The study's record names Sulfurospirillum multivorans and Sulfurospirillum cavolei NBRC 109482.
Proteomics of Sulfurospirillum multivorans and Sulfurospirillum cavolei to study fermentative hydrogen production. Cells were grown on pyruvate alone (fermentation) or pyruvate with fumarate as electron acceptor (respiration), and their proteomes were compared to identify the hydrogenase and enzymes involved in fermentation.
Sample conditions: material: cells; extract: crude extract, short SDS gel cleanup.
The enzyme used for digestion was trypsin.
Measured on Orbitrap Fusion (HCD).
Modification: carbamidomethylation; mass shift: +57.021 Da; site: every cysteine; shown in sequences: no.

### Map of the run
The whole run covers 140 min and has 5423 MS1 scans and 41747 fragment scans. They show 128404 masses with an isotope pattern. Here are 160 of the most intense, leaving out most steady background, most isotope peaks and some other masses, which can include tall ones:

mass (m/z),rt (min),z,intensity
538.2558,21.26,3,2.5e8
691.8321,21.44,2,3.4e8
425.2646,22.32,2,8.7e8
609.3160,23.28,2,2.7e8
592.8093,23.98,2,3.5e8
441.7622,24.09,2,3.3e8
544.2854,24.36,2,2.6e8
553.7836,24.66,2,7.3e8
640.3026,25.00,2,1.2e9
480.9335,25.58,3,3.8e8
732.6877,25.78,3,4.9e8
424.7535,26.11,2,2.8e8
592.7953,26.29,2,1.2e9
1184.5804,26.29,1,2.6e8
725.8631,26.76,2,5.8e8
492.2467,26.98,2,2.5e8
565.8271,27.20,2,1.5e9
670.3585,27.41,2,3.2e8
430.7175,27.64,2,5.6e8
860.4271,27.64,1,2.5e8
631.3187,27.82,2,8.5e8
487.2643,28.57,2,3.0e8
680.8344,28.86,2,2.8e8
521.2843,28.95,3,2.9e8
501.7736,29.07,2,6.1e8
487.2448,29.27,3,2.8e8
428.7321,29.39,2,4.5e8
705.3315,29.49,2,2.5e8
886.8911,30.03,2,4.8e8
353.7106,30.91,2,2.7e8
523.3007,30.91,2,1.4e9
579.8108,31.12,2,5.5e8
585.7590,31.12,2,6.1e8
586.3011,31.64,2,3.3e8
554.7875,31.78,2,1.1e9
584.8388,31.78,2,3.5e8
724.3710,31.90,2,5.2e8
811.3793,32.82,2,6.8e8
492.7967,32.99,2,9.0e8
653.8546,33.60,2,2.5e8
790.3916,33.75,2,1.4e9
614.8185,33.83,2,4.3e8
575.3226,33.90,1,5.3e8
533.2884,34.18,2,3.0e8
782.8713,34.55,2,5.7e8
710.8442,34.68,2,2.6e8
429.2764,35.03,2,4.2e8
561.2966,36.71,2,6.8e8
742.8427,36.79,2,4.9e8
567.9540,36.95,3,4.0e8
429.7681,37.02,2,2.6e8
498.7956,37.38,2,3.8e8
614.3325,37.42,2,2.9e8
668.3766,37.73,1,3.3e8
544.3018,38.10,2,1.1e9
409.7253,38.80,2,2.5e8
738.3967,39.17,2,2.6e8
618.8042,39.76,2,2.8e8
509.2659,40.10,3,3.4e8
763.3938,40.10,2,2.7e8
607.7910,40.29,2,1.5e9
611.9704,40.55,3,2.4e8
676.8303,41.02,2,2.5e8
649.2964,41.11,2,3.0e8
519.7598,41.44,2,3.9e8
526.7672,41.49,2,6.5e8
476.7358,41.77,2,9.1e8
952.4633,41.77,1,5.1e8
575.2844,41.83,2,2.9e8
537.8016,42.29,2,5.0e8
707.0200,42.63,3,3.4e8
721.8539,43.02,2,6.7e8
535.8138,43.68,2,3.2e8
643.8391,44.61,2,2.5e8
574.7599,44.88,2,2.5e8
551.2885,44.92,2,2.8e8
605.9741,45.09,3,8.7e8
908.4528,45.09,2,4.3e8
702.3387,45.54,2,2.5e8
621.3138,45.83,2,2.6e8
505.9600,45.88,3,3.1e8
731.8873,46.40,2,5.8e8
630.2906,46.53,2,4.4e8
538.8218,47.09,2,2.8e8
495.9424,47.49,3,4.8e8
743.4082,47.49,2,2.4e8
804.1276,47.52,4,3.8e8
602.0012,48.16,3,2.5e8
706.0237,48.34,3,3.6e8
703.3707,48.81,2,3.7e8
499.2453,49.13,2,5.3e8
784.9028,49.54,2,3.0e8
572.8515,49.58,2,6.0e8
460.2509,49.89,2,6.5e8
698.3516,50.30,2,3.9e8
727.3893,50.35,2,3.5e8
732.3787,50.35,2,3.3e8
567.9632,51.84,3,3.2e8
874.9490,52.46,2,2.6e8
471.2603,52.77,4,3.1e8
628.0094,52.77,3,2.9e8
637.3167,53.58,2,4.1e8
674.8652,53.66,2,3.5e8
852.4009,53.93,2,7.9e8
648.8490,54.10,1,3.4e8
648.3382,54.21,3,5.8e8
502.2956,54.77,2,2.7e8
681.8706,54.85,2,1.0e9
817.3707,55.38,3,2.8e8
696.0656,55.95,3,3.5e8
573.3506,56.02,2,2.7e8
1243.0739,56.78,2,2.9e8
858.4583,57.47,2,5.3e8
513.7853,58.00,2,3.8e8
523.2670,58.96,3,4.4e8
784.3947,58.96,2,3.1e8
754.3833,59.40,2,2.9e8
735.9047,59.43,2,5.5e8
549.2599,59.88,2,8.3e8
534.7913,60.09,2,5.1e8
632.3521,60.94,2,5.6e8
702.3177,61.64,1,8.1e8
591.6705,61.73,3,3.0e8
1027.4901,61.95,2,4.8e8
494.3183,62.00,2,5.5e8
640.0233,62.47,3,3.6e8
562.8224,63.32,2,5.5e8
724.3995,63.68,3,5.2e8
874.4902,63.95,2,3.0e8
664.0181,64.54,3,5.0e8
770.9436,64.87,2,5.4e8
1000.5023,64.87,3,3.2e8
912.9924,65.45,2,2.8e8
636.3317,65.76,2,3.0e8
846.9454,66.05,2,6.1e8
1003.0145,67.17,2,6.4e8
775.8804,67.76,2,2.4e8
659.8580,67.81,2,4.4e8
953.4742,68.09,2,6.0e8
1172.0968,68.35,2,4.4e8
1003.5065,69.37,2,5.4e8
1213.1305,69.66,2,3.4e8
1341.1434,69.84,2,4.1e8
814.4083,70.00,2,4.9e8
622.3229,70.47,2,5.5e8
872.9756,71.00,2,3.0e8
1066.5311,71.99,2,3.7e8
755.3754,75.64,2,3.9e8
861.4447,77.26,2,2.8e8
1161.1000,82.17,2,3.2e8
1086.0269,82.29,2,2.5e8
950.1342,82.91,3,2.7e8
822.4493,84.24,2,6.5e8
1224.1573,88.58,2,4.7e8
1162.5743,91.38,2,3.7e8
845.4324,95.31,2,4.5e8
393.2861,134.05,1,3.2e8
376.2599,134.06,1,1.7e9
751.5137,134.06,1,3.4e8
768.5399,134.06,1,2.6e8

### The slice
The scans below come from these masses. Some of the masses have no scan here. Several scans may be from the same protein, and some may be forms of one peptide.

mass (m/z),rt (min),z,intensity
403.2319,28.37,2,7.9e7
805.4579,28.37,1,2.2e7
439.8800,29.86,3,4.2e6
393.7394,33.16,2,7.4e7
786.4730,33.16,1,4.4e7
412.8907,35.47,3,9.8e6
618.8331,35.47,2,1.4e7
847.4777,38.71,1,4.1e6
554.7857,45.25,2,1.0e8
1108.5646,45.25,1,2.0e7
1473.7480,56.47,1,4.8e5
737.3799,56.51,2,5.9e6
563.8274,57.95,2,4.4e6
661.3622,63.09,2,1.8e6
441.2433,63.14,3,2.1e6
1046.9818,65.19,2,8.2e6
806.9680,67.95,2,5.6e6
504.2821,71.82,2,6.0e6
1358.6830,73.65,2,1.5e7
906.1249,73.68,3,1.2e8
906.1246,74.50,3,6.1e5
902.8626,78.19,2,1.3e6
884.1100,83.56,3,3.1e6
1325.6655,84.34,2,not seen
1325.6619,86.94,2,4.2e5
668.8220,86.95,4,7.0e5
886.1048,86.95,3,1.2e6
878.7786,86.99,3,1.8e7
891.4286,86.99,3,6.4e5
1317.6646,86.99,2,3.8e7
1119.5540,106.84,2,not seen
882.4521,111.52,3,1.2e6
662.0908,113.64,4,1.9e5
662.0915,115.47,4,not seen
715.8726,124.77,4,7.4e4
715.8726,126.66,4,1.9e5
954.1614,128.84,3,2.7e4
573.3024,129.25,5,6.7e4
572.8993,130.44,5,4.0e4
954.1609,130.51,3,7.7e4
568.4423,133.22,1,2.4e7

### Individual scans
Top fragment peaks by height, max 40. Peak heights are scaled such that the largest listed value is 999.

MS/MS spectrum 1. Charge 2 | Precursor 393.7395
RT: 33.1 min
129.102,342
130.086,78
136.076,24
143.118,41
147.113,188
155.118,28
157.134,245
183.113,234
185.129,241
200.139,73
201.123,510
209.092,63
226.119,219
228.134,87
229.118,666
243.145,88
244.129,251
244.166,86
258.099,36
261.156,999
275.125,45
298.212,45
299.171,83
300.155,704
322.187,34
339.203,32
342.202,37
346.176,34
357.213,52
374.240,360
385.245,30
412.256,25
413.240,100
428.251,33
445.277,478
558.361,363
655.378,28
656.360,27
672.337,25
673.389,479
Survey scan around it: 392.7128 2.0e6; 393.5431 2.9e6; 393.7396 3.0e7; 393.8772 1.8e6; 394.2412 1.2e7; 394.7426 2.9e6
Identified fragments: y1-H2O (129.102), y1-NH3 (130.086), y1 (147.113), internal IA-CO (157.134), internal IA (185.129), internal IN-CO (200.139), a2 (201.123), internal IN (228.134), b2 (229.118), y2-H2O (243.145), y2-NH3 (244.129), y2 (261.156), internal IAI (298.212), internal AIN (299.171), internal DIA (300.155), b3 (342.202), y3-NH3 (357.213), y3 (374.240), a4 (385.245), internal IAIN (412.256), b4 (413.240), y4-NH3 (428.251), y4 (445.277), y5 (558.361), y6-H2O (655.378), y6-NH3 (656.360), y6 (673.389)
Best match: IDIAINK (high, 99%)
From: Chaperone protein HtpG (htpG, A0AA86AMI3)

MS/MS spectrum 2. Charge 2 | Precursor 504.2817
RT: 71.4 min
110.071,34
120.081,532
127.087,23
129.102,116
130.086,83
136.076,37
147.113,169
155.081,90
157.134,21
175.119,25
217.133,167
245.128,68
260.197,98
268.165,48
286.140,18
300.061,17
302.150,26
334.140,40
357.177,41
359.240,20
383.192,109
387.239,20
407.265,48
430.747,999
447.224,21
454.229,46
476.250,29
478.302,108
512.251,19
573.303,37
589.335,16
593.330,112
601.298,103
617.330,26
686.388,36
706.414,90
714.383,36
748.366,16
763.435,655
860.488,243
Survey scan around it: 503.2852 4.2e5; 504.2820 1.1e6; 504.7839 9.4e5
Identified fragments: Imm-F (120.081), internal PG-CO (127.087), y1-H2O (129.102), y1-NH3 (130.086), y1 (147.113), internal PG (155.081), a2 (217.133), b2 (245.128), y2 (260.197), internal PGL (268.165), internal GLD (286.140), b3 (302.150), internal DAF (334.140), internal GLDA (357.177), internal PGLD (383.192), y3 (407.265), y8^2 (430.747), internal LDAF (447.224), internal PGLDA (454.229), y4 (478.302), b5-H2O (512.251), a6 (573.303), y5 (593.330), b6 (601.298), y6 (706.414), b7 (748.366), y7 (763.435), y8 (860.488)
Best match: FPGLDAFLK (high, 99%)
From: Uncharacterized protein (SMUL_3261, A0AA86E454)

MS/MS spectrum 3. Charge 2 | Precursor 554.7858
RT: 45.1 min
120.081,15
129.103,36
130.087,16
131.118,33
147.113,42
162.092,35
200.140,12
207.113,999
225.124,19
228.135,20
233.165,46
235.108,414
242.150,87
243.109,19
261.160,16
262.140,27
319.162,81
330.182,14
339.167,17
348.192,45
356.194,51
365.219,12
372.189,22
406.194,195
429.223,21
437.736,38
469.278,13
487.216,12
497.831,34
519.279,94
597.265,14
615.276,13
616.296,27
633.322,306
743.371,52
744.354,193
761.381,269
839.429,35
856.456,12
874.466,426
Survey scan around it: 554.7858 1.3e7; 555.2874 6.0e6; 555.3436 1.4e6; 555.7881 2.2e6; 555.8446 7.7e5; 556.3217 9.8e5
Identified fragments: Imm-F (120.081), y1-H2O (129.103), y1-NH3 (130.087), y1 (147.113), internal NL-CO (200.140), a2 (207.113), internal NL (228.135), internal FL-CO (233.165), b2 (235.108), internal LQ (242.150), internal QN (243.109), internal FL (261.160), y2 (262.140), y3 (319.162), b3-H2O (330.182), b3 (348.192), internal LQN (356.194), y7-H2O^2 (372.189), y4 (406.194), y8-NH3^2 (429.223), y8^2 (437.736), internal LQNL (469.278), y5 (519.279), y6-NH3 (616.296), y6 (633.322), y7-H2O (743.371), y7-NH3 (744.354), y7 (761.381), y8-H2O (856.456), y8 (874.466)
Best match: SFLQNLSGDK (high, 99%)
From: Chaperone protein HtpG (htpG, A0AA86AMI3)

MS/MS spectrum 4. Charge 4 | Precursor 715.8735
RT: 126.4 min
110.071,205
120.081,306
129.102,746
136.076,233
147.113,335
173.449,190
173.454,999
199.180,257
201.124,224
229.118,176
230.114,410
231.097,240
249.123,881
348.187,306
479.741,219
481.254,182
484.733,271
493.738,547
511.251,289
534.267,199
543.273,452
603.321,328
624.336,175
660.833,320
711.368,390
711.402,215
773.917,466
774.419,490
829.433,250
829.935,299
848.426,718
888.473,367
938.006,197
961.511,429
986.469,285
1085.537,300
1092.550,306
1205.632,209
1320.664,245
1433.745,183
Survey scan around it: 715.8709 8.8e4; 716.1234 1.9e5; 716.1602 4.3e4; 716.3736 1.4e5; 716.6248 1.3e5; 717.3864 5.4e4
Identified fragments: Imm-H (110.071), Imm-F (120.081), y1-H2O (129.102), Imm-Y (136.076), y1 (147.113), internal VT (201.124), internal EV (229.118), internal QT (230.114), internal TE (231.097), y3 (348.187), b4 (481.254), b8-H2O^2 (484.733), b8^2 (493.738), y4 (511.251), b9-H2O^2 (534.267), b9^2 (543.273), y10^2 (603.321), y5 (624.336), y11^2 (660.833), y6 (711.368), y13^2 (773.917), y13^2 isotope (774.419), y14-NH3^2 (829.433), y14-NH3^2 isotope (829.935), y7 (848.426), y15^2 (888.473), y16^2 (938.006), y8 (961.511), b8 (986.469), b9 (1085.537), y9 (1092.550), y10 (1205.632), y11 (1320.664), y12 (1433.745)
Best match: SKHQFQTEVTQLLDLMIHSLYSNK (high, 99%)
From: Chaperone protein HtpG (htpG, A0AA86AMI3)

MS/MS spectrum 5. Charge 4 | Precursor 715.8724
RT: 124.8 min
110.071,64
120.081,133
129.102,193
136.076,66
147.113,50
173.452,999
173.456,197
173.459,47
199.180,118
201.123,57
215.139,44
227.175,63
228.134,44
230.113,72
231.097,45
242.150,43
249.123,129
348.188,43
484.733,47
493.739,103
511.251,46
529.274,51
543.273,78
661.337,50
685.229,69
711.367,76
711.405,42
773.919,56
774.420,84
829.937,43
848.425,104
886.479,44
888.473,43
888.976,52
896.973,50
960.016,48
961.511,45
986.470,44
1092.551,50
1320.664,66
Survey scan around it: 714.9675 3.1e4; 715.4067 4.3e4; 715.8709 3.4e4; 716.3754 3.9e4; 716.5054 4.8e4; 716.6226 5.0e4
The same precursor as scan 4, but 2 min earlier. Recurring here: that scan's y4, y6, y7, y8, y9, y11, y13^2 and y15^2.
Identified fragments: Imm-H (110.071), Imm-F (120.081), y1-H2O (129.102), Imm-Y (136.076), y1 (147.113), y3 (348.188), b8-H2O^2 (484.733), b8^2 (493.739), y4 (511.251), b9^2 (543.273), y6 (711.367), y13^2 (773.919), y13^2 isotope (774.420), y7 (848.425), y15^2 (888.473), y15^2 isotope (888.976), y8 (961.511), b8 (986.470), y9 (1092.551), y11 (1320.664)
Best match: SKHQFQTEVTQLLDLMIHSLYSNK (fairly high, 90%)
From: Chaperone protein HtpG (htpG, A0AA86AMI3)

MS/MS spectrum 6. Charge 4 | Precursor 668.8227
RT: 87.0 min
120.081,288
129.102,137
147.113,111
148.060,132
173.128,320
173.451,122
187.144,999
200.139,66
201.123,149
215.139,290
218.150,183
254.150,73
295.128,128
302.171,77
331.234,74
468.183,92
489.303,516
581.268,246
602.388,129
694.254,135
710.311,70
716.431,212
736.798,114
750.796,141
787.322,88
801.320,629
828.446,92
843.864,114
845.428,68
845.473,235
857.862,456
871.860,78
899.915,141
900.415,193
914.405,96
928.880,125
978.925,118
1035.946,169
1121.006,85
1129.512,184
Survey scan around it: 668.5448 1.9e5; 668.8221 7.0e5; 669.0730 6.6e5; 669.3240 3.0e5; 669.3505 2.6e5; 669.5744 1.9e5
Identified fragments: y1-H2O (129.102), y1 (147.113), a2 (187.144), y2-H2O (200.139), y2-NH3 (201.123), b2 (215.139), y2 (218.150), b3 (302.171), y3 (331.234), y5 (489.303), y6 (602.388), y7 (716.431), y8-NH3 (828.446), y8 (845.473), y16^2 (899.915), y16^2 isotope (900.415), y21-NH3^2 (1121.006), y21^2 (1129.512)
Best match: TLSISDSGIGMNEEELIENLGTIAK with a calcium ion in place of two protons (+37.947 Da); the site is not settled (low, 40%)
From: Chaperone protein HtpG (htpG, A0AA86AMI3), if the peptide is right

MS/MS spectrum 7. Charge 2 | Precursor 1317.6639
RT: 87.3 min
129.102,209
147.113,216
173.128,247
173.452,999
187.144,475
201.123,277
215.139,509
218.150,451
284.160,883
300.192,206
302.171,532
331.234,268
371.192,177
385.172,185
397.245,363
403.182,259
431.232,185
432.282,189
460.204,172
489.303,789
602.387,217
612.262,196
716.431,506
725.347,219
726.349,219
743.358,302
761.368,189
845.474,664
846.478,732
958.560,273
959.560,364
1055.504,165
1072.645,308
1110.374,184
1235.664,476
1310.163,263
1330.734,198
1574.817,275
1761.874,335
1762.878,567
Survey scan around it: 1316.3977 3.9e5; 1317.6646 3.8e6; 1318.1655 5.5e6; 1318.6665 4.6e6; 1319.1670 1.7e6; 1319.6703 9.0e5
Identified fragments: y1-H2O (129.102), y1 (147.113), a2 (187.144), y2-NH3 (201.123), b2 (215.139), y2 (218.150), b3-H2O (284.160), b3 (302.171), y3 (331.234), b4-H2O (397.245), internal SISD (403.182), y4 (432.282), y5 (489.303), y6 (602.387), y7 (716.431), b8-H2O (743.358), b8 (761.368), y8 (845.474), y9 (958.560)
Best match: TLSISDSGIGMNEEELIENLGTIAK (high, 99%)
From: Chaperone protein HtpG (htpG, A0AA86AMI3)

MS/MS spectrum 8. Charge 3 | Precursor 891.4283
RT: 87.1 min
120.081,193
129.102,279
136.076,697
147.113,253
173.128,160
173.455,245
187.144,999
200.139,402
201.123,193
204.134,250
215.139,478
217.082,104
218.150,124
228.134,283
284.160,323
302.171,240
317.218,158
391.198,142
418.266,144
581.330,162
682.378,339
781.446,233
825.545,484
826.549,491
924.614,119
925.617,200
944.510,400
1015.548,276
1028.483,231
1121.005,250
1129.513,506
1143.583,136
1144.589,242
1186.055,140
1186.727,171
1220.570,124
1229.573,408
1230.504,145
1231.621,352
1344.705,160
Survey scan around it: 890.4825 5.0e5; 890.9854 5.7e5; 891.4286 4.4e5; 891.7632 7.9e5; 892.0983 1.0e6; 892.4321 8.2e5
Identified fragments: y1-H2O (129.102), y1 (147.113), a2 (187.144), y2-H2O (200.139), y2-NH3 (201.123), b2 (215.139), y2 (218.150), internal GIG (228.134), b3-H2O (284.160), b3 (302.171), y19^2 (1028.483), y21-NH3^2 (1121.005), y21^2 (1129.513), y22^2 (1186.055), y23-H2O^2 (1220.570), y23^2 (1229.573)
Best match: TLSISDSGIGMNEEELIENLGTIAK, carrying a calcium ion in place of two protons (+37.947 Da) at an undetermined site (low, 40%)
From: Chaperone protein HtpG (htpG, A0AA86AMI3), if the peptide is right

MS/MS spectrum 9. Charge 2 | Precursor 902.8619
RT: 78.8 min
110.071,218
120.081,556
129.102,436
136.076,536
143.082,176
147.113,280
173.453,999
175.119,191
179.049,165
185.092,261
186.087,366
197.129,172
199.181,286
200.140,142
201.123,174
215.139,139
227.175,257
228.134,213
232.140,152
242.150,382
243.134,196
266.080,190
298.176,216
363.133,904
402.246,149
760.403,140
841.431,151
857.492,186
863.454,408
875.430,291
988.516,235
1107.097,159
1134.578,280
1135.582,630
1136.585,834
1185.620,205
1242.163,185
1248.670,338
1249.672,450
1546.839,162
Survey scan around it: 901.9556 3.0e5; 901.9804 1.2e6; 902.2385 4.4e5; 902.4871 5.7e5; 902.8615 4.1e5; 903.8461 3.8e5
Identified fragments: Imm-F (120.081), y1 (179.049), y2 (266.080), y3 (363.133)
Best match: DFCIEFASDSGNVPSC (low, 55%)
From: Uncharacterized protein (SMUL_3261, A0AA86E454), if the peptide is right

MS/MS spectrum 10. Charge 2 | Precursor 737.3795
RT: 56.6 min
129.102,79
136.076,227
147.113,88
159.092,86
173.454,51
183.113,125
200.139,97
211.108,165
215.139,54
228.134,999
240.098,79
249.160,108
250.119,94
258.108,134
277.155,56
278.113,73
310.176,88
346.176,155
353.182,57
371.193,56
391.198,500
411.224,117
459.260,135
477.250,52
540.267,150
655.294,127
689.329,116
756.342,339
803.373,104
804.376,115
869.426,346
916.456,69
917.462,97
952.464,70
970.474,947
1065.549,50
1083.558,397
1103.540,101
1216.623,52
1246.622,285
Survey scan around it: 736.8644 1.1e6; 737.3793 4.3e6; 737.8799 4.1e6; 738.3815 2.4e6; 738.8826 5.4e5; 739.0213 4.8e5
Identified fragments: y1-H2O (129.102), Imm-Y (136.076), y1 (147.113), a2 (200.139), b2-NH3 (211.108), internal LT (215.139), b2 (228.134), internal YL-CO (249.160), internal NY-CO (250.119), internal YL (277.155), internal NY (278.113), y2 (310.176), b3 (391.198), y3 (411.224), y4 (540.267), y5 (655.294), y6 (756.342), y7 (869.426), b8-NH3 (917.462), y8-H2O (952.464), y8 (970.474), y9-H2O (1065.549), y9 (1083.558), y10 (1246.622)
Best match: LNYLTLTDETYK (high, 99%)
From: Chaperone protein HtpG (htpG, A0AA86AMI3)
Probably mixed in: EQLWINPDCGLK, charge 2, m/z 736.86; its peaks: b2 (258.108), b3 (371.193), y4 (477.250), y6 (689.329), y7 (803.373), y8 (916.456)

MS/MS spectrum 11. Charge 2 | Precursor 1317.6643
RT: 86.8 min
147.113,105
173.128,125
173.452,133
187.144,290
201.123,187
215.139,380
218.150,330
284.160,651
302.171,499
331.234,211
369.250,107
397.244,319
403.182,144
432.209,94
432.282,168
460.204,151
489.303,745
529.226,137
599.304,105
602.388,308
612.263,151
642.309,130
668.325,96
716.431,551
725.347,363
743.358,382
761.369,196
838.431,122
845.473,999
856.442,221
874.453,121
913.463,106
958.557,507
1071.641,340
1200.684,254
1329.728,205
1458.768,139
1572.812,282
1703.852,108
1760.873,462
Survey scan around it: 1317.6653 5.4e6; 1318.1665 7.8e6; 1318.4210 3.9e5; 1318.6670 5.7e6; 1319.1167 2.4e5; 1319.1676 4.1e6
Same precursor as scan 7 and at about the same time. The peaks in common include that scan's y2, y3, y4, y5, y6, y7, y8 and y9.
Identified fragments: y1 (147.113), a2 (187.144), y2-NH3 (201.123), b2 (215.139), y2 (218.150), b3-H2O (284.160), b3 (302.171), y3 (331.234), b4-H2O (397.244), internal SISD (403.182), y4 (432.282), y5 (489.303), b6-H2O (599.304), y6 (602.388), y7 (716.431), b8-H2O (743.358), b8 (761.369), y8 (845.473), b9-H2O (856.442), b9 (874.453), b10-H2O (913.463), y9 (958.557), y10 (1071.641), y11 (1200.684), y12 (1329.728), y13 (1458.768), y14 (1572.812), y15 (1703.852), y16 (1760.873)
Best match: TLSISDSGIGMNEEELIENLGTIAK (high, 99%)
From: Chaperone protein HtpG (htpG, A0AA86AMI3)

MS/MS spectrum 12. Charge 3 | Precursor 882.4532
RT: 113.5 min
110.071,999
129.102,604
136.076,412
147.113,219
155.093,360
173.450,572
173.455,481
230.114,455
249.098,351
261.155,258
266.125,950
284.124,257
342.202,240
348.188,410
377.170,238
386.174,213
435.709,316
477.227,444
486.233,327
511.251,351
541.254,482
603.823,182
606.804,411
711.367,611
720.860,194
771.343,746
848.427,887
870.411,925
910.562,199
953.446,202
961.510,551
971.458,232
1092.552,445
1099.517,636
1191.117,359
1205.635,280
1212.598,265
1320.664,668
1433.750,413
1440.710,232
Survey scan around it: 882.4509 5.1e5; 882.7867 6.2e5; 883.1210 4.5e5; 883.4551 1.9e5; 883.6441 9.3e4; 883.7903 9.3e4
Against scan 5, this peptide measures about 215.12 Da lighter. Shared peaks include scan 5's y1, y3, y4, y6, y7, y8, y9 and y11. Shifted by that mass, divided by the ion's charge: that scan's b8 to 771.343 (b6 here), b8^2 to 386.174 (b6^2 here), b9^2 to 435.709 (b7^2 here).
Identified fragments: Imm-H (110.071), y1-H2O (129.102), Imm-Y (136.076), y1 (147.113), internal QT (230.114), b2-NH3 (249.098), y2 (261.155), b2 (266.125), internal LLD (342.202), y3 (348.188), b6-H2O^2 (377.170), b6^2 (386.174), b7^2 (435.709), b8-H2O^2 (477.227), b8^2 (486.233), y4 (511.251), b4 (541.254), b10^2 (606.804), y6 (711.367), b12^2 (720.860), b6 (771.343), y7 (848.427), b7 (870.411), b8-H2O (953.446), y8 (961.510), b8 (971.458), y9 (1092.552), b9 (1099.517), y10 (1205.635), b10 (1212.598), y11 (1320.664), y12 (1433.750), b12 (1440.710)
Best match: HQFQTEVTQLLDLMIHSLYSNK (high, 99%)
From: Chaperone protein HtpG (htpG, A0AA86AMI3)

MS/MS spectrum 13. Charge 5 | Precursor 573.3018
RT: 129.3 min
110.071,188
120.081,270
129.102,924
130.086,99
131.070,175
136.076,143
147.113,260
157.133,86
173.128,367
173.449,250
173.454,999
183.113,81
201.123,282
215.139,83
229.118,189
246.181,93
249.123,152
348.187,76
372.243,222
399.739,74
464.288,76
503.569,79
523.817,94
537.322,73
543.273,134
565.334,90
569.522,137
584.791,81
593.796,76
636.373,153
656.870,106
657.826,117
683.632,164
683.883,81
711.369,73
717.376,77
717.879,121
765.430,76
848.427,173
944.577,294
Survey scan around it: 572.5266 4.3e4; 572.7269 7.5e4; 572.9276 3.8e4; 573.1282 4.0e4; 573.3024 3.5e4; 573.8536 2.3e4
Identified fragments: Imm-H (110.071), Imm-F (120.081), y1-H2O (129.102), y1-NH3 (130.086), Imm-Y (136.076), y1 (147.113), y3 (348.187), b9^2 (543.273), b10-H2O^2 (584.791), b10^2 (593.796), b11^2 (657.826), y6 (711.369), y12^2 (717.376), y12^2 isotope (717.879), y7 (848.427)
Best match: SKHQFQTEVTQLLDLMIHSLYSNK with an M+2 precursor (fairly high, 90%)
From: Chaperone protein HtpG (htpG, A0AA86AMI3)

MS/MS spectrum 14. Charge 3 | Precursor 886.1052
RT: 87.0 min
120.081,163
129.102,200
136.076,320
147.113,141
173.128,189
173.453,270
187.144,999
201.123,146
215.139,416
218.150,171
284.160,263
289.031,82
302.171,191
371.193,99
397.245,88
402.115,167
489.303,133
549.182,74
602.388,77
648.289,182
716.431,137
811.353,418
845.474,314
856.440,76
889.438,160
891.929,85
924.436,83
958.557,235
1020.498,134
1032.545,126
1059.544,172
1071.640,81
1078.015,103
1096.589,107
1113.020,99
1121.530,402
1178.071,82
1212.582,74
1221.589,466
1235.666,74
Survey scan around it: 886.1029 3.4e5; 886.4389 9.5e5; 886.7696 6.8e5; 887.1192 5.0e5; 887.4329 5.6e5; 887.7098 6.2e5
Compared with scan 11, the neutral mass is about 21.98 Da heavier. Recurring here: scan 11's y1, y2, y5, y6, y7, y8, y9 and y10.
Identified fragments: y1-H2O (129.102), y1 (147.113), a2 (187.144), y2-NH3 (201.123), b2 (215.139), y2 (218.150), b3-H2O (284.160), b3 (302.171), b4-H2O (397.245), y5 (489.303), y6 (602.388), y7 (716.431), y8 (845.474), b9-H2O (856.440), y16^2 (891.929), y9 (958.557), y19^2 (1020.498), y10 (1071.640), y20^2 (1078.015), y21-NH3^2 (1113.020), y21^2 (1121.530), y22^2 (1178.071), y23-H2O^2 (1212.582), y23^2 (1221.589)
Best match: TLSISDSGIGMNEEELIENLGTIAK with a sodium ion in place of a proton (+21.982 Da); the site is not settled (fairly high, 90%)
From: Chaperone protein HtpG (htpG, A0AA86AMI3)

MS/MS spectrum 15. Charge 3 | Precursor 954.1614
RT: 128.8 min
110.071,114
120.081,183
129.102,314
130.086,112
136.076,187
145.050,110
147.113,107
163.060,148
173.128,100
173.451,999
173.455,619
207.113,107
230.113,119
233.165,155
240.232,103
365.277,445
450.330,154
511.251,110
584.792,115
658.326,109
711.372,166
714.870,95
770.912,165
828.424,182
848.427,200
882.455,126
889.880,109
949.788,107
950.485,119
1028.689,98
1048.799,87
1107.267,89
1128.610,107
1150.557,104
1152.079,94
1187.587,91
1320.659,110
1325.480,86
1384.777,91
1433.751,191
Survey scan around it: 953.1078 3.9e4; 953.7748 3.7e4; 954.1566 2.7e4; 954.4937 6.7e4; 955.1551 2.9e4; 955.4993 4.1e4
The same neutral mass as scan 5, in a different charge state, but 4 min later. Recurring here: that scan's y1, y4, y6, y7 and y11.
Identified fragments: Imm-H (110.071), Imm-F (120.081), y1-H2O (129.102), y1-NH3 (130.086), Imm-Y (136.076), y1 (147.113), y4 (511.251), b10-H2O^2 (584.792), y6 (711.372), b13^2 (770.912), b14^2 (828.424), y7 (848.427), y22^3 (882.455), b16^2 (950.485), y11 (1320.659), y12 (1433.751)
Best match: SKHQFQTEVTQLLDLMIHSLYSNK (fairly high, 90%)
From: Chaperone protein HtpG (htpG, A0AA86AMI3)

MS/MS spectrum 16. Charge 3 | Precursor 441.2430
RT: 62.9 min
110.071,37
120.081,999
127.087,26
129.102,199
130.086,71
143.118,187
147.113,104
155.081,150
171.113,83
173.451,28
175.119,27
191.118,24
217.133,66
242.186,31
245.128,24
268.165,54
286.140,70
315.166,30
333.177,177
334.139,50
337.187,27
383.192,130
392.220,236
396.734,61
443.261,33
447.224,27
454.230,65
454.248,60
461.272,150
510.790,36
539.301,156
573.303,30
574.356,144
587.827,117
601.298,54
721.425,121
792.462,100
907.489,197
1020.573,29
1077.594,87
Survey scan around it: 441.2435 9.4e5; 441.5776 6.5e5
Relative to scan 2, this peptide measures about 314.16 Da heavier. Shared peaks include scan 2's b2, b6 and y1. Shifted by that mass: scan 2's y2 to 574.356 (y5 here), y3 to 721.425 (y6 here), y4 to 792.462 (y7 here), y5 to 907.489 (y8 here), y6 to 1020.573 (y9 here).
Identified fragments: Imm-F (120.081), internal PG-CO (127.087), y1-H2O (129.102), y1-NH3 (130.086), internal GL-CO (143.118), y1 (147.113), internal PG (155.081), internal GL (171.113), a2 (217.133), internal LK (242.186), b2 (245.128), internal PGL (268.165), internal GLD (286.140), y3-H2O (315.166), y3 (333.177), internal DAF (334.139), internal PGLD (383.192), y11^3 (392.220), y7^2 (396.734), y4-H2O (443.261), internal LDAF (447.224), internal PGLDA (454.230), y8^2 (454.248), y4 (461.272), y9^2 (510.790), y10^2 (539.301), a6 (573.303), y5 (574.356), y11^2 (587.827), b6 (601.298), y6 (721.425), y7 (792.462), y8 (907.489), y9 (1020.573), y10 (1077.594)
Best match: FPGLDAFLKGEK (high, 99%)
From: Uncharacterized protein (SMUL_3261, A0AA86E454)

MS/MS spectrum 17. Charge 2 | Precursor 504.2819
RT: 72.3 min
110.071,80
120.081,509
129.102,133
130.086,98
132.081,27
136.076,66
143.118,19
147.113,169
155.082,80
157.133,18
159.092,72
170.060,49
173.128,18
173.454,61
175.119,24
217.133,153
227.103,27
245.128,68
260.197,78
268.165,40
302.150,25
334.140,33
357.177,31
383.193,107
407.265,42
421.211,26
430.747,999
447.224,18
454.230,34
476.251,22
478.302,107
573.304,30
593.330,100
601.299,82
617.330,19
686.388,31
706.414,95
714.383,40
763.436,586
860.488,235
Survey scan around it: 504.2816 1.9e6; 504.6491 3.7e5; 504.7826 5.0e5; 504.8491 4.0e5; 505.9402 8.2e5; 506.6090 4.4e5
Same precursor as scan 2. The peaks in common include scan 2's y2, y3, y4, y5, y6, y7, y8 and y8^2.
Identified fragments: Imm-F (120.081), y1-H2O (129.102), y1-NH3 (130.086), y1 (147.113), internal PG (155.082), a2 (217.133), b2 (245.128), y2 (260.197), internal PGL (268.165), b3 (302.150), internal DAF (334.140), internal GLDA (357.177), internal PGLD (383.193), y3 (407.265), y8^2 (430.747), internal LDAF (447.224), internal PGLDA (454.230), y4 (478.302), a6 (573.304), y5 (593.330), b6 (601.299), y6 (706.414), y7 (763.436), y8 (860.488)
Best match: FPGLDAFLK (high, 99%)
From: Uncharacterized protein (SMUL_3261, A0AA86E454)

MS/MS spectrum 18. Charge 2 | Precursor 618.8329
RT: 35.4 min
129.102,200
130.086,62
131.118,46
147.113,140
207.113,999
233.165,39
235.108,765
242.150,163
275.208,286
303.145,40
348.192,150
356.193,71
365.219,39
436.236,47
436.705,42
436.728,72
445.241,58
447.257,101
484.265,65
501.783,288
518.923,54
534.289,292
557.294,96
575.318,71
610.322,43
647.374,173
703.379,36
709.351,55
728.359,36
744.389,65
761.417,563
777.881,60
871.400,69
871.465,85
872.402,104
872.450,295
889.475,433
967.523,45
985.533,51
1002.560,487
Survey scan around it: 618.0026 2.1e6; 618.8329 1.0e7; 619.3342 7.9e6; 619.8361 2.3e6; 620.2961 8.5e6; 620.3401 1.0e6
Relative to scan 3, this peptide measures about 128.09 Da heavier. Shared peaks include that scan's b2, b3 and y1. Shifted by that mass: that scan's y3 to 447.257 (y4 here), y4 to 534.289 (y5 here), y5 to 647.374 (y6 here), y6 to 761.417 (y7 here), y7 to 889.475 (y8 here).
Identified fragments: y1-H2O (129.102), y1-NH3 (130.086), y1 (147.113), a2 (207.113), b2 (235.108), internal LQ (242.150), y2 (275.208), b3 (348.192), internal LQN (356.193), y8-H2O^2 (436.236), y8-NH3^2 (436.728), y8^2 (445.241), y4 (447.257), y9^2 (501.783), y5 (534.289), y10^2 (575.318), precursor-NH3^2 (610.322), y6 (647.374), b6 (703.379), y7-NH3 (744.389), y7 (761.417), y8-H2O (871.465), y8-NH3 (872.450), y8 (889.475), y9-NH3 (985.533), y9 (1002.560)
Best match: SFLQNLSGDKK (high, 99%)
From: Chaperone protein HtpG (htpG, A0AA86AMI3)

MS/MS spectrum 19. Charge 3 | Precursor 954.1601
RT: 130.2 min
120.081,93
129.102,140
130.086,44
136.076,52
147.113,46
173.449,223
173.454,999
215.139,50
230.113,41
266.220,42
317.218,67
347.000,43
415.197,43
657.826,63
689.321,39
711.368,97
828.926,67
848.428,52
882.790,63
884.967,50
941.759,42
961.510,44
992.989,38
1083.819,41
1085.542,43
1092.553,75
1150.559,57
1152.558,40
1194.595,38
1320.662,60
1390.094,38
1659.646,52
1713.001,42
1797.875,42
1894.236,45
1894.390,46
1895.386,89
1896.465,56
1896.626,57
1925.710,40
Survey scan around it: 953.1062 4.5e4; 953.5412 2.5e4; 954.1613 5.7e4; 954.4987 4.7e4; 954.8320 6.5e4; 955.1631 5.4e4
The same neutral mass as scan 5, in a different charge state, but 5 min later. Shared peaks include that scan's y1, y6, y7, y8, y9 and y11.
Identified fragments: Imm-F (120.081), y1-H2O (129.102), y1-NH3 (130.086), Imm-Y (136.076), y1 (147.113), b11^2 (657.826), y6 (711.368), y7 (848.428), b15^2 (884.967), y8 (961.510), b9 (1085.542), y9 (1092.553), y11 (1320.662)
Best match: SKHQFQTEVTQLLDLMIHSLYSNK (fairly high, 90%)
From: Chaperone protein HtpG (htpG, A0AA86AMI3)

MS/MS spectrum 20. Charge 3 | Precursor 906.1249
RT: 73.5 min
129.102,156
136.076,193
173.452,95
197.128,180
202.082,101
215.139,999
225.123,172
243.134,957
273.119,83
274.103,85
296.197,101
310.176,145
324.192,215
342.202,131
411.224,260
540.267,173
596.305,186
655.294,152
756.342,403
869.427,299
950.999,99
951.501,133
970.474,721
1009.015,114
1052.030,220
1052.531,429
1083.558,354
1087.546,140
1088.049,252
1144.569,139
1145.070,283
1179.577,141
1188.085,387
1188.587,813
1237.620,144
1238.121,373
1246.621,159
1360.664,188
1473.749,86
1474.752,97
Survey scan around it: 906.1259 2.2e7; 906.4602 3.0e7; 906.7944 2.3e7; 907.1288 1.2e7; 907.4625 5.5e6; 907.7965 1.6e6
Relative to scan 10, this peptide measures about 1242.61 Da heavier. The peaks in common include scan 10's y3, y4, y5, y6, y7, y8, y9 and y10.
Identified fragments: y1-H2O (129.102), Imm-Y (136.076), internal SN (202.082), a2 (215.139), b2-H2O (225.123), b2 (243.134), internal SNA (273.119), internal ASD (274.103), y2 (310.176), b3-H2O (324.192), b3 (342.202), y3 (411.224), y4 (540.267), b6-H2O (596.305), y5 (655.294), y6 (756.342), y7 (869.427), y16^2 (950.999), y16^2 isotope (951.501), y8 (970.474), y18^2 (1052.030), y18^2 isotope (1052.531), y9 (1083.558), y19^2 (1087.546), y19^2 isotope (1088.049), y20^2 (1144.569), b21-NH3^2 (1145.070), y21-NH3^2 (1179.577), y21^2 (1188.085), y21^2 isotope (1188.587), y22^2 (1237.620), y22^2 isotope (1238.121), y10 (1246.621), y11 (1360.664), y12 (1473.749), y12 isotope (1474.752)
Best match: ELVSNASDALDKLNYLTLTDETYK (high, 99%)
From: Chaperone protein HtpG (htpG, A0AA86AMI3)

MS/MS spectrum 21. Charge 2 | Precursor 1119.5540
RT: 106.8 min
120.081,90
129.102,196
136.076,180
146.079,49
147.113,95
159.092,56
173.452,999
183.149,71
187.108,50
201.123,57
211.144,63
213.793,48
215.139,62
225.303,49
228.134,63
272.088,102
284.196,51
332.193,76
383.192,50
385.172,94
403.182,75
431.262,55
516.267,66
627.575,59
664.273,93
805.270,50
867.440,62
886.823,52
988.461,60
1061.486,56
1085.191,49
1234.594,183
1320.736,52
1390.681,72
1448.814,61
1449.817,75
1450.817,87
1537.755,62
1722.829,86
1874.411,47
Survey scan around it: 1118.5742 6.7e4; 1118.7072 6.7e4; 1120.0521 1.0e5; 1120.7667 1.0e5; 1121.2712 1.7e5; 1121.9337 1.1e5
Identified fragments: Imm-F (120.081), y1-H2O (129.102), Imm-Y (136.076), y1 (147.113), b3-H2O (272.088), internal LIG (284.196), y3 (332.193), b4-H2O (385.172), b4 (403.182), y4 (431.262), b5 (516.267), y8 (867.440), y11 (1234.594), y13 (1390.681), y14 (1537.755), y16 (1722.829)
Best match: DSSLIGQFGVGFYSAFMVANK (fairly high, 90%)
From: Chaperone protein HtpG (htpG, A0AA86AMI3)

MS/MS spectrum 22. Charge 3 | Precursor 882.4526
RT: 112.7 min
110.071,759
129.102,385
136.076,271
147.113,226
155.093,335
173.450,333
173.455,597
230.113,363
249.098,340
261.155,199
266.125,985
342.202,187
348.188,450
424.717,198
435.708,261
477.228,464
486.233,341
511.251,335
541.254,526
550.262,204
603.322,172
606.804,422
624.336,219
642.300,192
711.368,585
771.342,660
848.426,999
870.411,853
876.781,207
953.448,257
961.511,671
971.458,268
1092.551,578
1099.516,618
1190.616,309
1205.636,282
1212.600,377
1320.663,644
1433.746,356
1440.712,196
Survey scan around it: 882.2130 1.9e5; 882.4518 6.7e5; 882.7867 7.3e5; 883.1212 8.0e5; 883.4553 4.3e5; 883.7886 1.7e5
Same precursor as scan 12. The peaks in common include scan 12's y4, y6, y7, y8, y9, y10, y11 and y12.
Identified fragments: Imm-H (110.071), y1-H2O (129.102), Imm-Y (136.076), y1 (147.113), internal QT (230.113), b2-NH3 (249.098), y2 (261.155), b2 (266.125), internal LLD (342.202), y3 (348.188), y7^2 (424.717), b7^2 (435.708), b8-H2O^2 (477.228), b8^2 (486.233), y4 (511.251), b4 (541.254), b9^2 (550.262), y10^2 (603.322), b10^2 (606.804), y5 (624.336), b5 (642.300), y6 (711.368), b6 (771.342), y7 (848.426), b7 (870.411), precursor-NH3^3 (876.781), b8-H2O (953.448), y8 (961.511), b8 (971.458), y9 (1092.551), b9 (1099.516), y20^2 (1190.616), y10 (1205.636), b10 (1212.600), y11 (1320.663), y12 (1433.746), b12 (1440.712)
Best match: HQFQTEVTQLLDLMIHSLYSNK (high, 99%)
From: Chaperone protein HtpG (htpG, A0AA86AMI3)

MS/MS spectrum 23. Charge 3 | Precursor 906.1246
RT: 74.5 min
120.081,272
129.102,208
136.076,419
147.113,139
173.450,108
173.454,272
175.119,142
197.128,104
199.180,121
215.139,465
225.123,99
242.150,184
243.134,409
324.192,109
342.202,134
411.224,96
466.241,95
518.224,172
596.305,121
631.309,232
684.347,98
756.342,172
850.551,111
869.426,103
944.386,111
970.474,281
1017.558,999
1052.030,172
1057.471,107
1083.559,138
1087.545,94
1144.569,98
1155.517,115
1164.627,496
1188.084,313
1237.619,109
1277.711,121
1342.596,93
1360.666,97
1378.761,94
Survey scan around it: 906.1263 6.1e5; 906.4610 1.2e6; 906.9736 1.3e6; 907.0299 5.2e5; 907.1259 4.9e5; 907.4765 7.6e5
Same precursor as scan 20. Shared peaks include scan 20's y8, y9, y11, y18^2, y19^2, y20^2, y21^2 and y22^2.
Identified fragments: y1-H2O (129.102), Imm-Y (136.076), y1 (147.113), a2 (215.139), b2-H2O (225.123), b2 (243.134), b3-H2O (324.192), b3 (342.202), y3 (411.224), b6-H2O (596.305), y6 (756.342), y7 (869.426), y8 (970.474), y18^2 (1052.030), y9 (1083.559), y19^2 (1087.545), y20^2 (1144.569), y21^2 (1188.084), y22^2 (1237.619), y11 (1360.666)
Best match: ELVSNASDALDKLNYLTLTDETYK (high, 99%)
From: Chaperone protein HtpG (htpG, A0AA86AMI3)

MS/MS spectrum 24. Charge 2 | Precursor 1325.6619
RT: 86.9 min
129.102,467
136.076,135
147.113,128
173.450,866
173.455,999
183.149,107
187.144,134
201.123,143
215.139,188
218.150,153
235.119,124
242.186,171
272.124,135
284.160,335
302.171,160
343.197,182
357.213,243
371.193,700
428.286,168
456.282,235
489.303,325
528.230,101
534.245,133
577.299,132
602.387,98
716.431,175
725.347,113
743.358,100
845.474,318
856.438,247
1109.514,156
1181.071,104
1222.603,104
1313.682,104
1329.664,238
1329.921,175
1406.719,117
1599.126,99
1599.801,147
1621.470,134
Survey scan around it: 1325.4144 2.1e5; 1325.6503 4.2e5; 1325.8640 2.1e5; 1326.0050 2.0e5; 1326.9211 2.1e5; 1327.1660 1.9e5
Relative to scan 11, this peptide measures about 16.00 Da heavier. The peaks in common include that scan's b2, b3, y1, y2, y5, y6, y7 and y8.
Identified fragments: y1-H2O (129.102), y1 (147.113), a2 (187.144), y2-NH3 (201.123), b2 (215.139), y2 (218.150), b3-H2O (284.160), b3 (302.171), internal GTIA (343.197), y5 (489.303), y6 (602.387), y7 (716.431), b8-H2O (743.358), y8 (845.474), b9-H2O (856.438)
Best match: TLSISDSGIGM[Oxidation]NEEELIENLGTIAK (fairly high, 90%)
From: Chaperone protein HtpG (htpG, A0AA86AMI3)

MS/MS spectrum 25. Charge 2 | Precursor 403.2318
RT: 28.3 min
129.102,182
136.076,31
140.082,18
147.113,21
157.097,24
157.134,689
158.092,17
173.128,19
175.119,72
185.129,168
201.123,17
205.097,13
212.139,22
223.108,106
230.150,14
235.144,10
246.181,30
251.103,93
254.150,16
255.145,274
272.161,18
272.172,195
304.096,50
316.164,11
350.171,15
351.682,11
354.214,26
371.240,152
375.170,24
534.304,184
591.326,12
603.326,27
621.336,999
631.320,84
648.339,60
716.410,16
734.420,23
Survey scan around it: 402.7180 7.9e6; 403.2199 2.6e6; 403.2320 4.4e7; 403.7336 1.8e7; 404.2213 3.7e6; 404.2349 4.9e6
Identified fragments: Imm-Y (136.076), a2 (157.134), y1-NH3 (158.092), internal LS-CO (173.128), y1 (175.119), b2 (185.129), internal LS (201.123), internal SY-CO (223.108), internal SY (251.103), b3-H2O (254.150), y2-NH3 (255.145), b3 (272.161), y2 (272.172), internal SYV (350.171), y3-NH3 (354.214), y3 (371.240), y4 (534.304), y5-H2O (603.326), y5 (621.336), y6-H2O (716.410), y6 (734.420)
Best match: ALSYVPR (high, 99%)
From: Chaperone protein HtpG (htpG, A0AA86AMI3)

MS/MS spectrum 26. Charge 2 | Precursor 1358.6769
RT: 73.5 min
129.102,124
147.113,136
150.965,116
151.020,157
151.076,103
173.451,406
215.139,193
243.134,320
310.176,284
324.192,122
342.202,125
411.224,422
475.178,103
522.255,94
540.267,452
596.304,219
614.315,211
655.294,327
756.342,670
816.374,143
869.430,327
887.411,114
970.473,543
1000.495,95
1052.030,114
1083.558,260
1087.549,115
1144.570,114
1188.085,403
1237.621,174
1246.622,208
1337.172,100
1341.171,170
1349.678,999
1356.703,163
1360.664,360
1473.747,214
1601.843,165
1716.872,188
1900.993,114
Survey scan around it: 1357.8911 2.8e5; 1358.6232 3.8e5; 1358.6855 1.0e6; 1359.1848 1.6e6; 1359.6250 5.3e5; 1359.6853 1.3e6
The same neutral mass as scan 23, at another charge. The peaks in common include scan 23's y8, y9, y11, y18^2, y19^2, y20^2, y21^2 and y22^2.
Identified fragments: y1-H2O (129.102), y1 (147.113), a2 (215.139), b2 (243.134), y2 (310.176), b3-H2O (324.192), b3 (342.202), y3 (411.224), y4-H2O (522.255), y4 (540.267), b6-H2O (596.304), b6 (614.315), y5 (655.294), y6 (756.342), b8 (816.374), y7 (869.430), b9 (887.411), y8 (970.473), b10 (1000.495), y18^2 (1052.030), y9 (1083.558), y19^2 (1087.549), y20^2 (1144.570), y21^2 (1188.085), y22^2 (1237.621), y10 (1246.622), precursor-H2O^2 (1349.678), b13 (1356.703), y11 (1360.664), y12 (1473.747), y13 (1601.843), y14 (1716.872), y16 (1900.993)
Best match: ELVSNASDALDKLNYLTLTDETYK (high, 99%)
From: Chaperone protein HtpG (htpG, A0AA86AMI3)

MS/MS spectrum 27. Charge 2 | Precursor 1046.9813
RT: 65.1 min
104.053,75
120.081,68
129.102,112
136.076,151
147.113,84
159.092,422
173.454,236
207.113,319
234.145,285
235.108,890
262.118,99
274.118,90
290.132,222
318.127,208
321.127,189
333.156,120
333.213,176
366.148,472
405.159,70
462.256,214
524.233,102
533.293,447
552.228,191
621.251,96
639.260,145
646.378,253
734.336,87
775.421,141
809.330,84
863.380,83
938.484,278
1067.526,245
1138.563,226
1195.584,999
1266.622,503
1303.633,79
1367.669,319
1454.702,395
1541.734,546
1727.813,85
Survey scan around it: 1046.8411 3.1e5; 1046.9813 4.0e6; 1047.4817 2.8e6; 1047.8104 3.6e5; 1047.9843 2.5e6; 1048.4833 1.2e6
Identified fragments: Imm-M (104.053), y1-H2O (129.102), Imm-Y (136.076), y1 (147.113), Imm-W (159.092), a2 (207.113), y2 (234.145), b2 (235.108), internal WS (274.118), internal MW-CO (290.132), internal MW (318.127), y3 (333.213), b3 (366.148), internal MWS (405.159), y4 (462.256), a4 (524.233), y5 (533.293), b4 (552.228), b5-H2O (621.251), b5 (639.260), y6 (646.378), y7 (775.421), b7-H2O (809.330), y8 (938.484), y9 (1067.526), y10 (1138.563), y11 (1195.584), y12 (1266.622), y13 (1367.669), y14 (1454.702), y15 (1541.734), y16 (1727.813)
Best match: AYMWSSTAGAEYEIAEVSK (high, 99%)
From: Chaperone protein HtpG (htpG, A0AA86AMI3)

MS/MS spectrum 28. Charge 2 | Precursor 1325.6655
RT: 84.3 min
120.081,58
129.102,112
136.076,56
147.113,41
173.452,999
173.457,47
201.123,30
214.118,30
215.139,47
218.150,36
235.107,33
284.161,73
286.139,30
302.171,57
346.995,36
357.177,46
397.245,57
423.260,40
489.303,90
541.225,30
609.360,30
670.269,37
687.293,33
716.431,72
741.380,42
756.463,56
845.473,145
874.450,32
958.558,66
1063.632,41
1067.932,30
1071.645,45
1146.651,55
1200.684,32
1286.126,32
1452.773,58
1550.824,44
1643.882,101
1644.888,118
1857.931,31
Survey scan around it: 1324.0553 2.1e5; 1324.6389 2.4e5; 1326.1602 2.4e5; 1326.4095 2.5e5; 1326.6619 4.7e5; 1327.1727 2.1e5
The same precursor as scan 24, but 3 min earlier. The peaks in common include that scan's b2, b3, y1, y2, y5, y7 and y8.
Identified fragments: y1-H2O (129.102), y1 (147.113), y2-NH3 (201.123), b2 (215.139), y2 (218.150), b3-H2O (284.161), b3 (302.171), internal IEN (357.177), b4-H2O (397.245), y5 (489.303), y7 (716.431), y8 (845.473), b9 (874.450), y9 (958.558), y10 (1071.645), y11 (1200.684)
Best match: TLSISDSGIGM[Oxidation]NEEELIENLGTIAK (fairly high, 90%)
From: Chaperone protein HtpG (htpG, A0AA86AMI3)

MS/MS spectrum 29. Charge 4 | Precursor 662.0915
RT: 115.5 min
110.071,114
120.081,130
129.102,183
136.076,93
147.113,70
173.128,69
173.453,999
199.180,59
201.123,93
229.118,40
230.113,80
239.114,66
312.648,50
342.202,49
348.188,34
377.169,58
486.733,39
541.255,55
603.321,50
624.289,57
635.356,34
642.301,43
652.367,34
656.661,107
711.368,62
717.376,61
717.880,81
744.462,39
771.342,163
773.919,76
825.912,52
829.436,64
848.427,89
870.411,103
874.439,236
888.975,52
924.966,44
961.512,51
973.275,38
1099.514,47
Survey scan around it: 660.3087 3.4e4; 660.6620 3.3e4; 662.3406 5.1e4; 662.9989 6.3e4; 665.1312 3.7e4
Same neutral mass as scan 12, at another charge, but 2 min later. The peaks in common include that scan's b6, b7, b9, y1, y3, y6, y7 and y8.
Identified fragments: Imm-H (110.071), Imm-F (120.081), y1-H2O (129.102), Imm-Y (136.076), y1 (147.113), b5-H2O^2 (312.648), internal LLD (342.202), y3 (348.188), b6-H2O^2 (377.169), b4 (541.255), y10^2 (603.321), b5-H2O (624.289), b5 (642.301), y6 (711.368), y12^2 (717.376), y12^2 isotope (717.880), b6 (771.342), y13^2 (773.919), y14-NH3^2 (829.436), y7 (848.427), b7 (870.411), y8 (961.512), b9 (1099.514)
Best match: HQFQTEVTQLLDLMIHSLYSNK (high, 99%)
From: Chaperone protein HtpG (htpG, A0AA86AMI3)

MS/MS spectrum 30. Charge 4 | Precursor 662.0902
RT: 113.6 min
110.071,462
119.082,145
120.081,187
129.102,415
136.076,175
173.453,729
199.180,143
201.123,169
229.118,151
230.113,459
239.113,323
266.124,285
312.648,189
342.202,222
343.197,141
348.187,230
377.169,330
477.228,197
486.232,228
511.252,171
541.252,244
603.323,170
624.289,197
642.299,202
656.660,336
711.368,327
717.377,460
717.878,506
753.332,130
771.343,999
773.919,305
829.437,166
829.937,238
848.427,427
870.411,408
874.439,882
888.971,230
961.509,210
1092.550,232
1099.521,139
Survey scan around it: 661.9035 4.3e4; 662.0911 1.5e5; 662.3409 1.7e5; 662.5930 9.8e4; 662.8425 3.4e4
The same neutral mass as scan 22, in a different charge state. The peaks in common include that scan's b9, y3, y4, y6, y7, y8, y9 and y10^2.
Identified fragments: Imm-H (110.071), Imm-F (120.081), y1-H2O (129.102), Imm-Y (136.076), internal VT (201.123), internal EV (229.118), internal QT (230.113), b2 (266.124), b5-H2O^2 (312.648), internal LLD (342.202), internal TQL (343.197), y3 (348.187), b6-H2O^2 (377.169), b8-H2O^2 (477.228), b8^2 (486.232), y4 (511.252), b4 (541.252), y10^2 (603.323), b5-H2O (624.289), b5 (642.299), y6 (711.368), y12^2 (717.377), y12^2 isotope (717.878), b6-H2O (753.332), b6 (771.343), y13^2 (773.919), y14-NH3^2 (829.437), y14-NH3^2 isotope (829.937), y7 (848.427), b7 (870.411), y8 (961.509), y9 (1092.550), b9 (1099.521)
Best match: HQFQTEVTQLLDLMIHSLYSNK (high, 99%)
From: Chaperone protein HtpG (htpG, A0AA86AMI3)

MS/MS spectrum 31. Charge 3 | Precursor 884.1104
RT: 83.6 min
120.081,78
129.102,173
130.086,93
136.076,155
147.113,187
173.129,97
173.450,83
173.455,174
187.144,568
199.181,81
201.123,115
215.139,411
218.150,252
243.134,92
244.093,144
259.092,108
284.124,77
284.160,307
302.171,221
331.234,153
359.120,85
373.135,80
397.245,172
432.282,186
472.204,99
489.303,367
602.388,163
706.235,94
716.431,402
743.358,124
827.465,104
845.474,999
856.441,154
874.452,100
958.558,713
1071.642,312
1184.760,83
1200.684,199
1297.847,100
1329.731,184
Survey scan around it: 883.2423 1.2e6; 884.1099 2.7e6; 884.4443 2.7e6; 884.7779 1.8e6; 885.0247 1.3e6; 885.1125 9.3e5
Same neutral mass as scan 24, at another charge, but 3 min earlier. Recurring here: scan 24's b2, b3, y1, y2, y5, y6, y7 and y8.
Identified fragments: y1-H2O (129.102), y1-NH3 (130.086), y1 (147.113), a2 (187.144), y2-NH3 (201.123), b2 (215.139), y2 (218.150), internal EL (243.134), internal NE (244.093), internal EE (259.092), b3-H2O (284.160), b3 (302.171), y3 (331.234), internal NEE (373.135), b4-H2O (397.245), y4 (432.282), y5 (489.303), y6 (602.388), y7 (716.431), b8-H2O (743.358), y8-H2O (827.465), y8 (845.474), b9-H2O (856.441), b9 (874.452), y9 (958.558), y10 (1071.642), y11 (1200.684), y12 (1329.731)
Best match: TLSISDSGIGM[Oxidation]NEEELIENLGTIAK (high, 99%)
From: Chaperone protein HtpG (htpG, A0AA86AMI3)

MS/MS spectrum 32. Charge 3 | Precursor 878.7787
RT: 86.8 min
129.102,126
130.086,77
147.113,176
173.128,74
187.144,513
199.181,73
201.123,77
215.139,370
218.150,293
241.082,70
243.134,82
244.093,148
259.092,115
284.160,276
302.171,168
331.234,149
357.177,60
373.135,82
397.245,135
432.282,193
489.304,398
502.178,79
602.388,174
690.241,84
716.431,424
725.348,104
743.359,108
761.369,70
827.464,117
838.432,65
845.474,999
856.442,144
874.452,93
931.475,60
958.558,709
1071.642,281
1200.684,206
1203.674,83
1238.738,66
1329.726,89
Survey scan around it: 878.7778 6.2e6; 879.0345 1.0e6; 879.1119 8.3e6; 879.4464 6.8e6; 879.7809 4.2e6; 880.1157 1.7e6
Same neutral mass as scan 11, at another charge and at about the same time. The peaks in common include that scan's y5, y6, y7, y8, y9, y10, y11 and y12.
Identified fragments: y1-H2O (129.102), y1-NH3 (130.086), y1 (147.113), a2 (187.144), y2-NH3 (201.123), b2 (215.139), y2 (218.150), internal EE-H2O (241.082), internal EL (243.134), internal NE (244.093), internal EE (259.092), b3-H2O (284.160), b3 (302.171), y3 (331.234), internal IEN (357.177), internal NEE (373.135), b4-H2O (397.245), y4 (432.282), y5 (489.304), internal NEEE (502.178), y6 (602.388), y7 (716.431), b8-H2O (743.359), b8 (761.369), y8-H2O (827.464), y8 (845.474), b9-H2O (856.442), b9 (874.452), b10 (931.475), y9 (958.558), y10 (1071.642), y11 (1200.684), y12 (1329.726)
Best match: TLSISDSGIGMNEEELIENLGTIAK (high, 99%)
From: Chaperone protein HtpG (htpG, A0AA86AMI3)

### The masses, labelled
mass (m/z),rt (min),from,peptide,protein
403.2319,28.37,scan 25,ALSYVPR,htpG
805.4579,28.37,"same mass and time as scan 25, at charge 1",ALSYVPR,htpG
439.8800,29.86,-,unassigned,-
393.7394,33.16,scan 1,IDIAINK,htpG
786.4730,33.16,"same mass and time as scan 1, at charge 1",IDIAINK,htpG
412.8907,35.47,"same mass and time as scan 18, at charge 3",SFLQNLSGDKK,htpG
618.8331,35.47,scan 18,SFLQNLSGDKK,htpG
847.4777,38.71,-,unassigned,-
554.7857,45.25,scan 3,SFLQNLSGDK,htpG
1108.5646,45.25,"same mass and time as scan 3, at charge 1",SFLQNLSGDK,htpG
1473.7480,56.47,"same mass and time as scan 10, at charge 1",LNYLTLTDETYK,htpG
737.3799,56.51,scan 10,LNYLTLTDETYK,htpG
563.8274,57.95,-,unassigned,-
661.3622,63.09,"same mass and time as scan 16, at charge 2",FPGLDAFLKGEK,Uncharacterized protein (A0AA86E454)
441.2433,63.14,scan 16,FPGLDAFLKGEK,Uncharacterized protein (A0AA86E454)
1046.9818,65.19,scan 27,AYMWSSTAGAEYEIAEVSK,htpG
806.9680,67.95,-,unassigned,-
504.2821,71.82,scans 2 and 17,FPGLDAFLK,Uncharacterized protein (A0AA86E454)
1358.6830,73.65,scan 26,ELVSNASDALDKLNYLTLTDETYK,htpG
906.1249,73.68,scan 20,ELVSNASDALDKLNYLTLTDETYK,htpG
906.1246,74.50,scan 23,ELVSNASDALDKLNYLTLTDETYK,htpG
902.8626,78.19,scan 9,DFCIEFASDSGNVPSC (uncertain),"Uncharacterized protein (A0AA86E454), if the peptide is right"
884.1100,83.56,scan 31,TLSISDSGIGM[Oxidation]NEEELIENLGTIAK,htpG
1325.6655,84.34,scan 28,TLSISDSGIGM[Oxidation]NEEELIENLGTIAK,htpG
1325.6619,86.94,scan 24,TLSISDSGIGM[Oxidation]NEEELIENLGTIAK,htpG
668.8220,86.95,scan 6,"TLSISDSGIGMNEEELIENLGTIAK, carrying a calcium ion in place of two protons (+37.947 Da) at an undetermined site (only a guess)","htpG, if the peptide is right"
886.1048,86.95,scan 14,TLSISDSGIGMNEEELIENLGTIAK + a sodium ion in place of a proton (+21.982 Da) (site open),htpG
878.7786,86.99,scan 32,TLSISDSGIGMNEEELIENLGTIAK,htpG
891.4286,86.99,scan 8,"TLSISDSGIGMNEEELIENLGTIAK plus a calcium ion in place of two protons (+37.947 Da), site not determined (only a guess)","htpG, if the peptide is right"
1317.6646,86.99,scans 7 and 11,TLSISDSGIGMNEEELIENLGTIAK,htpG
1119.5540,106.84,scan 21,DSSLIGQFGVGFYSAFMVANK,htpG
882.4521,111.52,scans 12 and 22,HQFQTEVTQLLDLMIHSLYSNK,htpG
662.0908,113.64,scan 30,HQFQTEVTQLLDLMIHSLYSNK,htpG
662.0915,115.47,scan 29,HQFQTEVTQLLDLMIHSLYSNK,htpG
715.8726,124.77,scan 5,SKHQFQTEVTQLLDLMIHSLYSNK,htpG
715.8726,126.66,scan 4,SKHQFQTEVTQLLDLMIHSLYSNK,htpG
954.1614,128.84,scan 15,SKHQFQTEVTQLLDLMIHSLYSNK,htpG
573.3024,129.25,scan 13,SKHQFQTEVTQLLDLMIHSLYSNK with an M+2 precursor,htpG
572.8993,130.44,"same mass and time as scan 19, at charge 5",SKHQFQTEVTQLLDLMIHSLYSNK,htpG
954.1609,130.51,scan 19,SKHQFQTEVTQLLDLMIHSLYSNK,htpG
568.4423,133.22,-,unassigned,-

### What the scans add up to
- Scans 1, 3, 4, 5, 7, 10, 11, 12, 13, 14, 15, 18, 19, 20, 21, 22, 23, 24, 25, 26, 27, 28, 29, 30, 31 and 32: 11 peptides of Chaperone protein HtpG (htpG, A0AA86AMI3). These scans cover residues 2-25, 31-68, 72-96, 101-111, 113-133 and 146-164 of its 623 residues. Scans 6 and 8 may belong here too.
- Scans 2, 16 and 17: 2 peptides of Uncharacterized protein (SMUL_3261, A0AA86E454). These scans cover residues 76-87 of its 112 residues. Scan 9 may belong here too.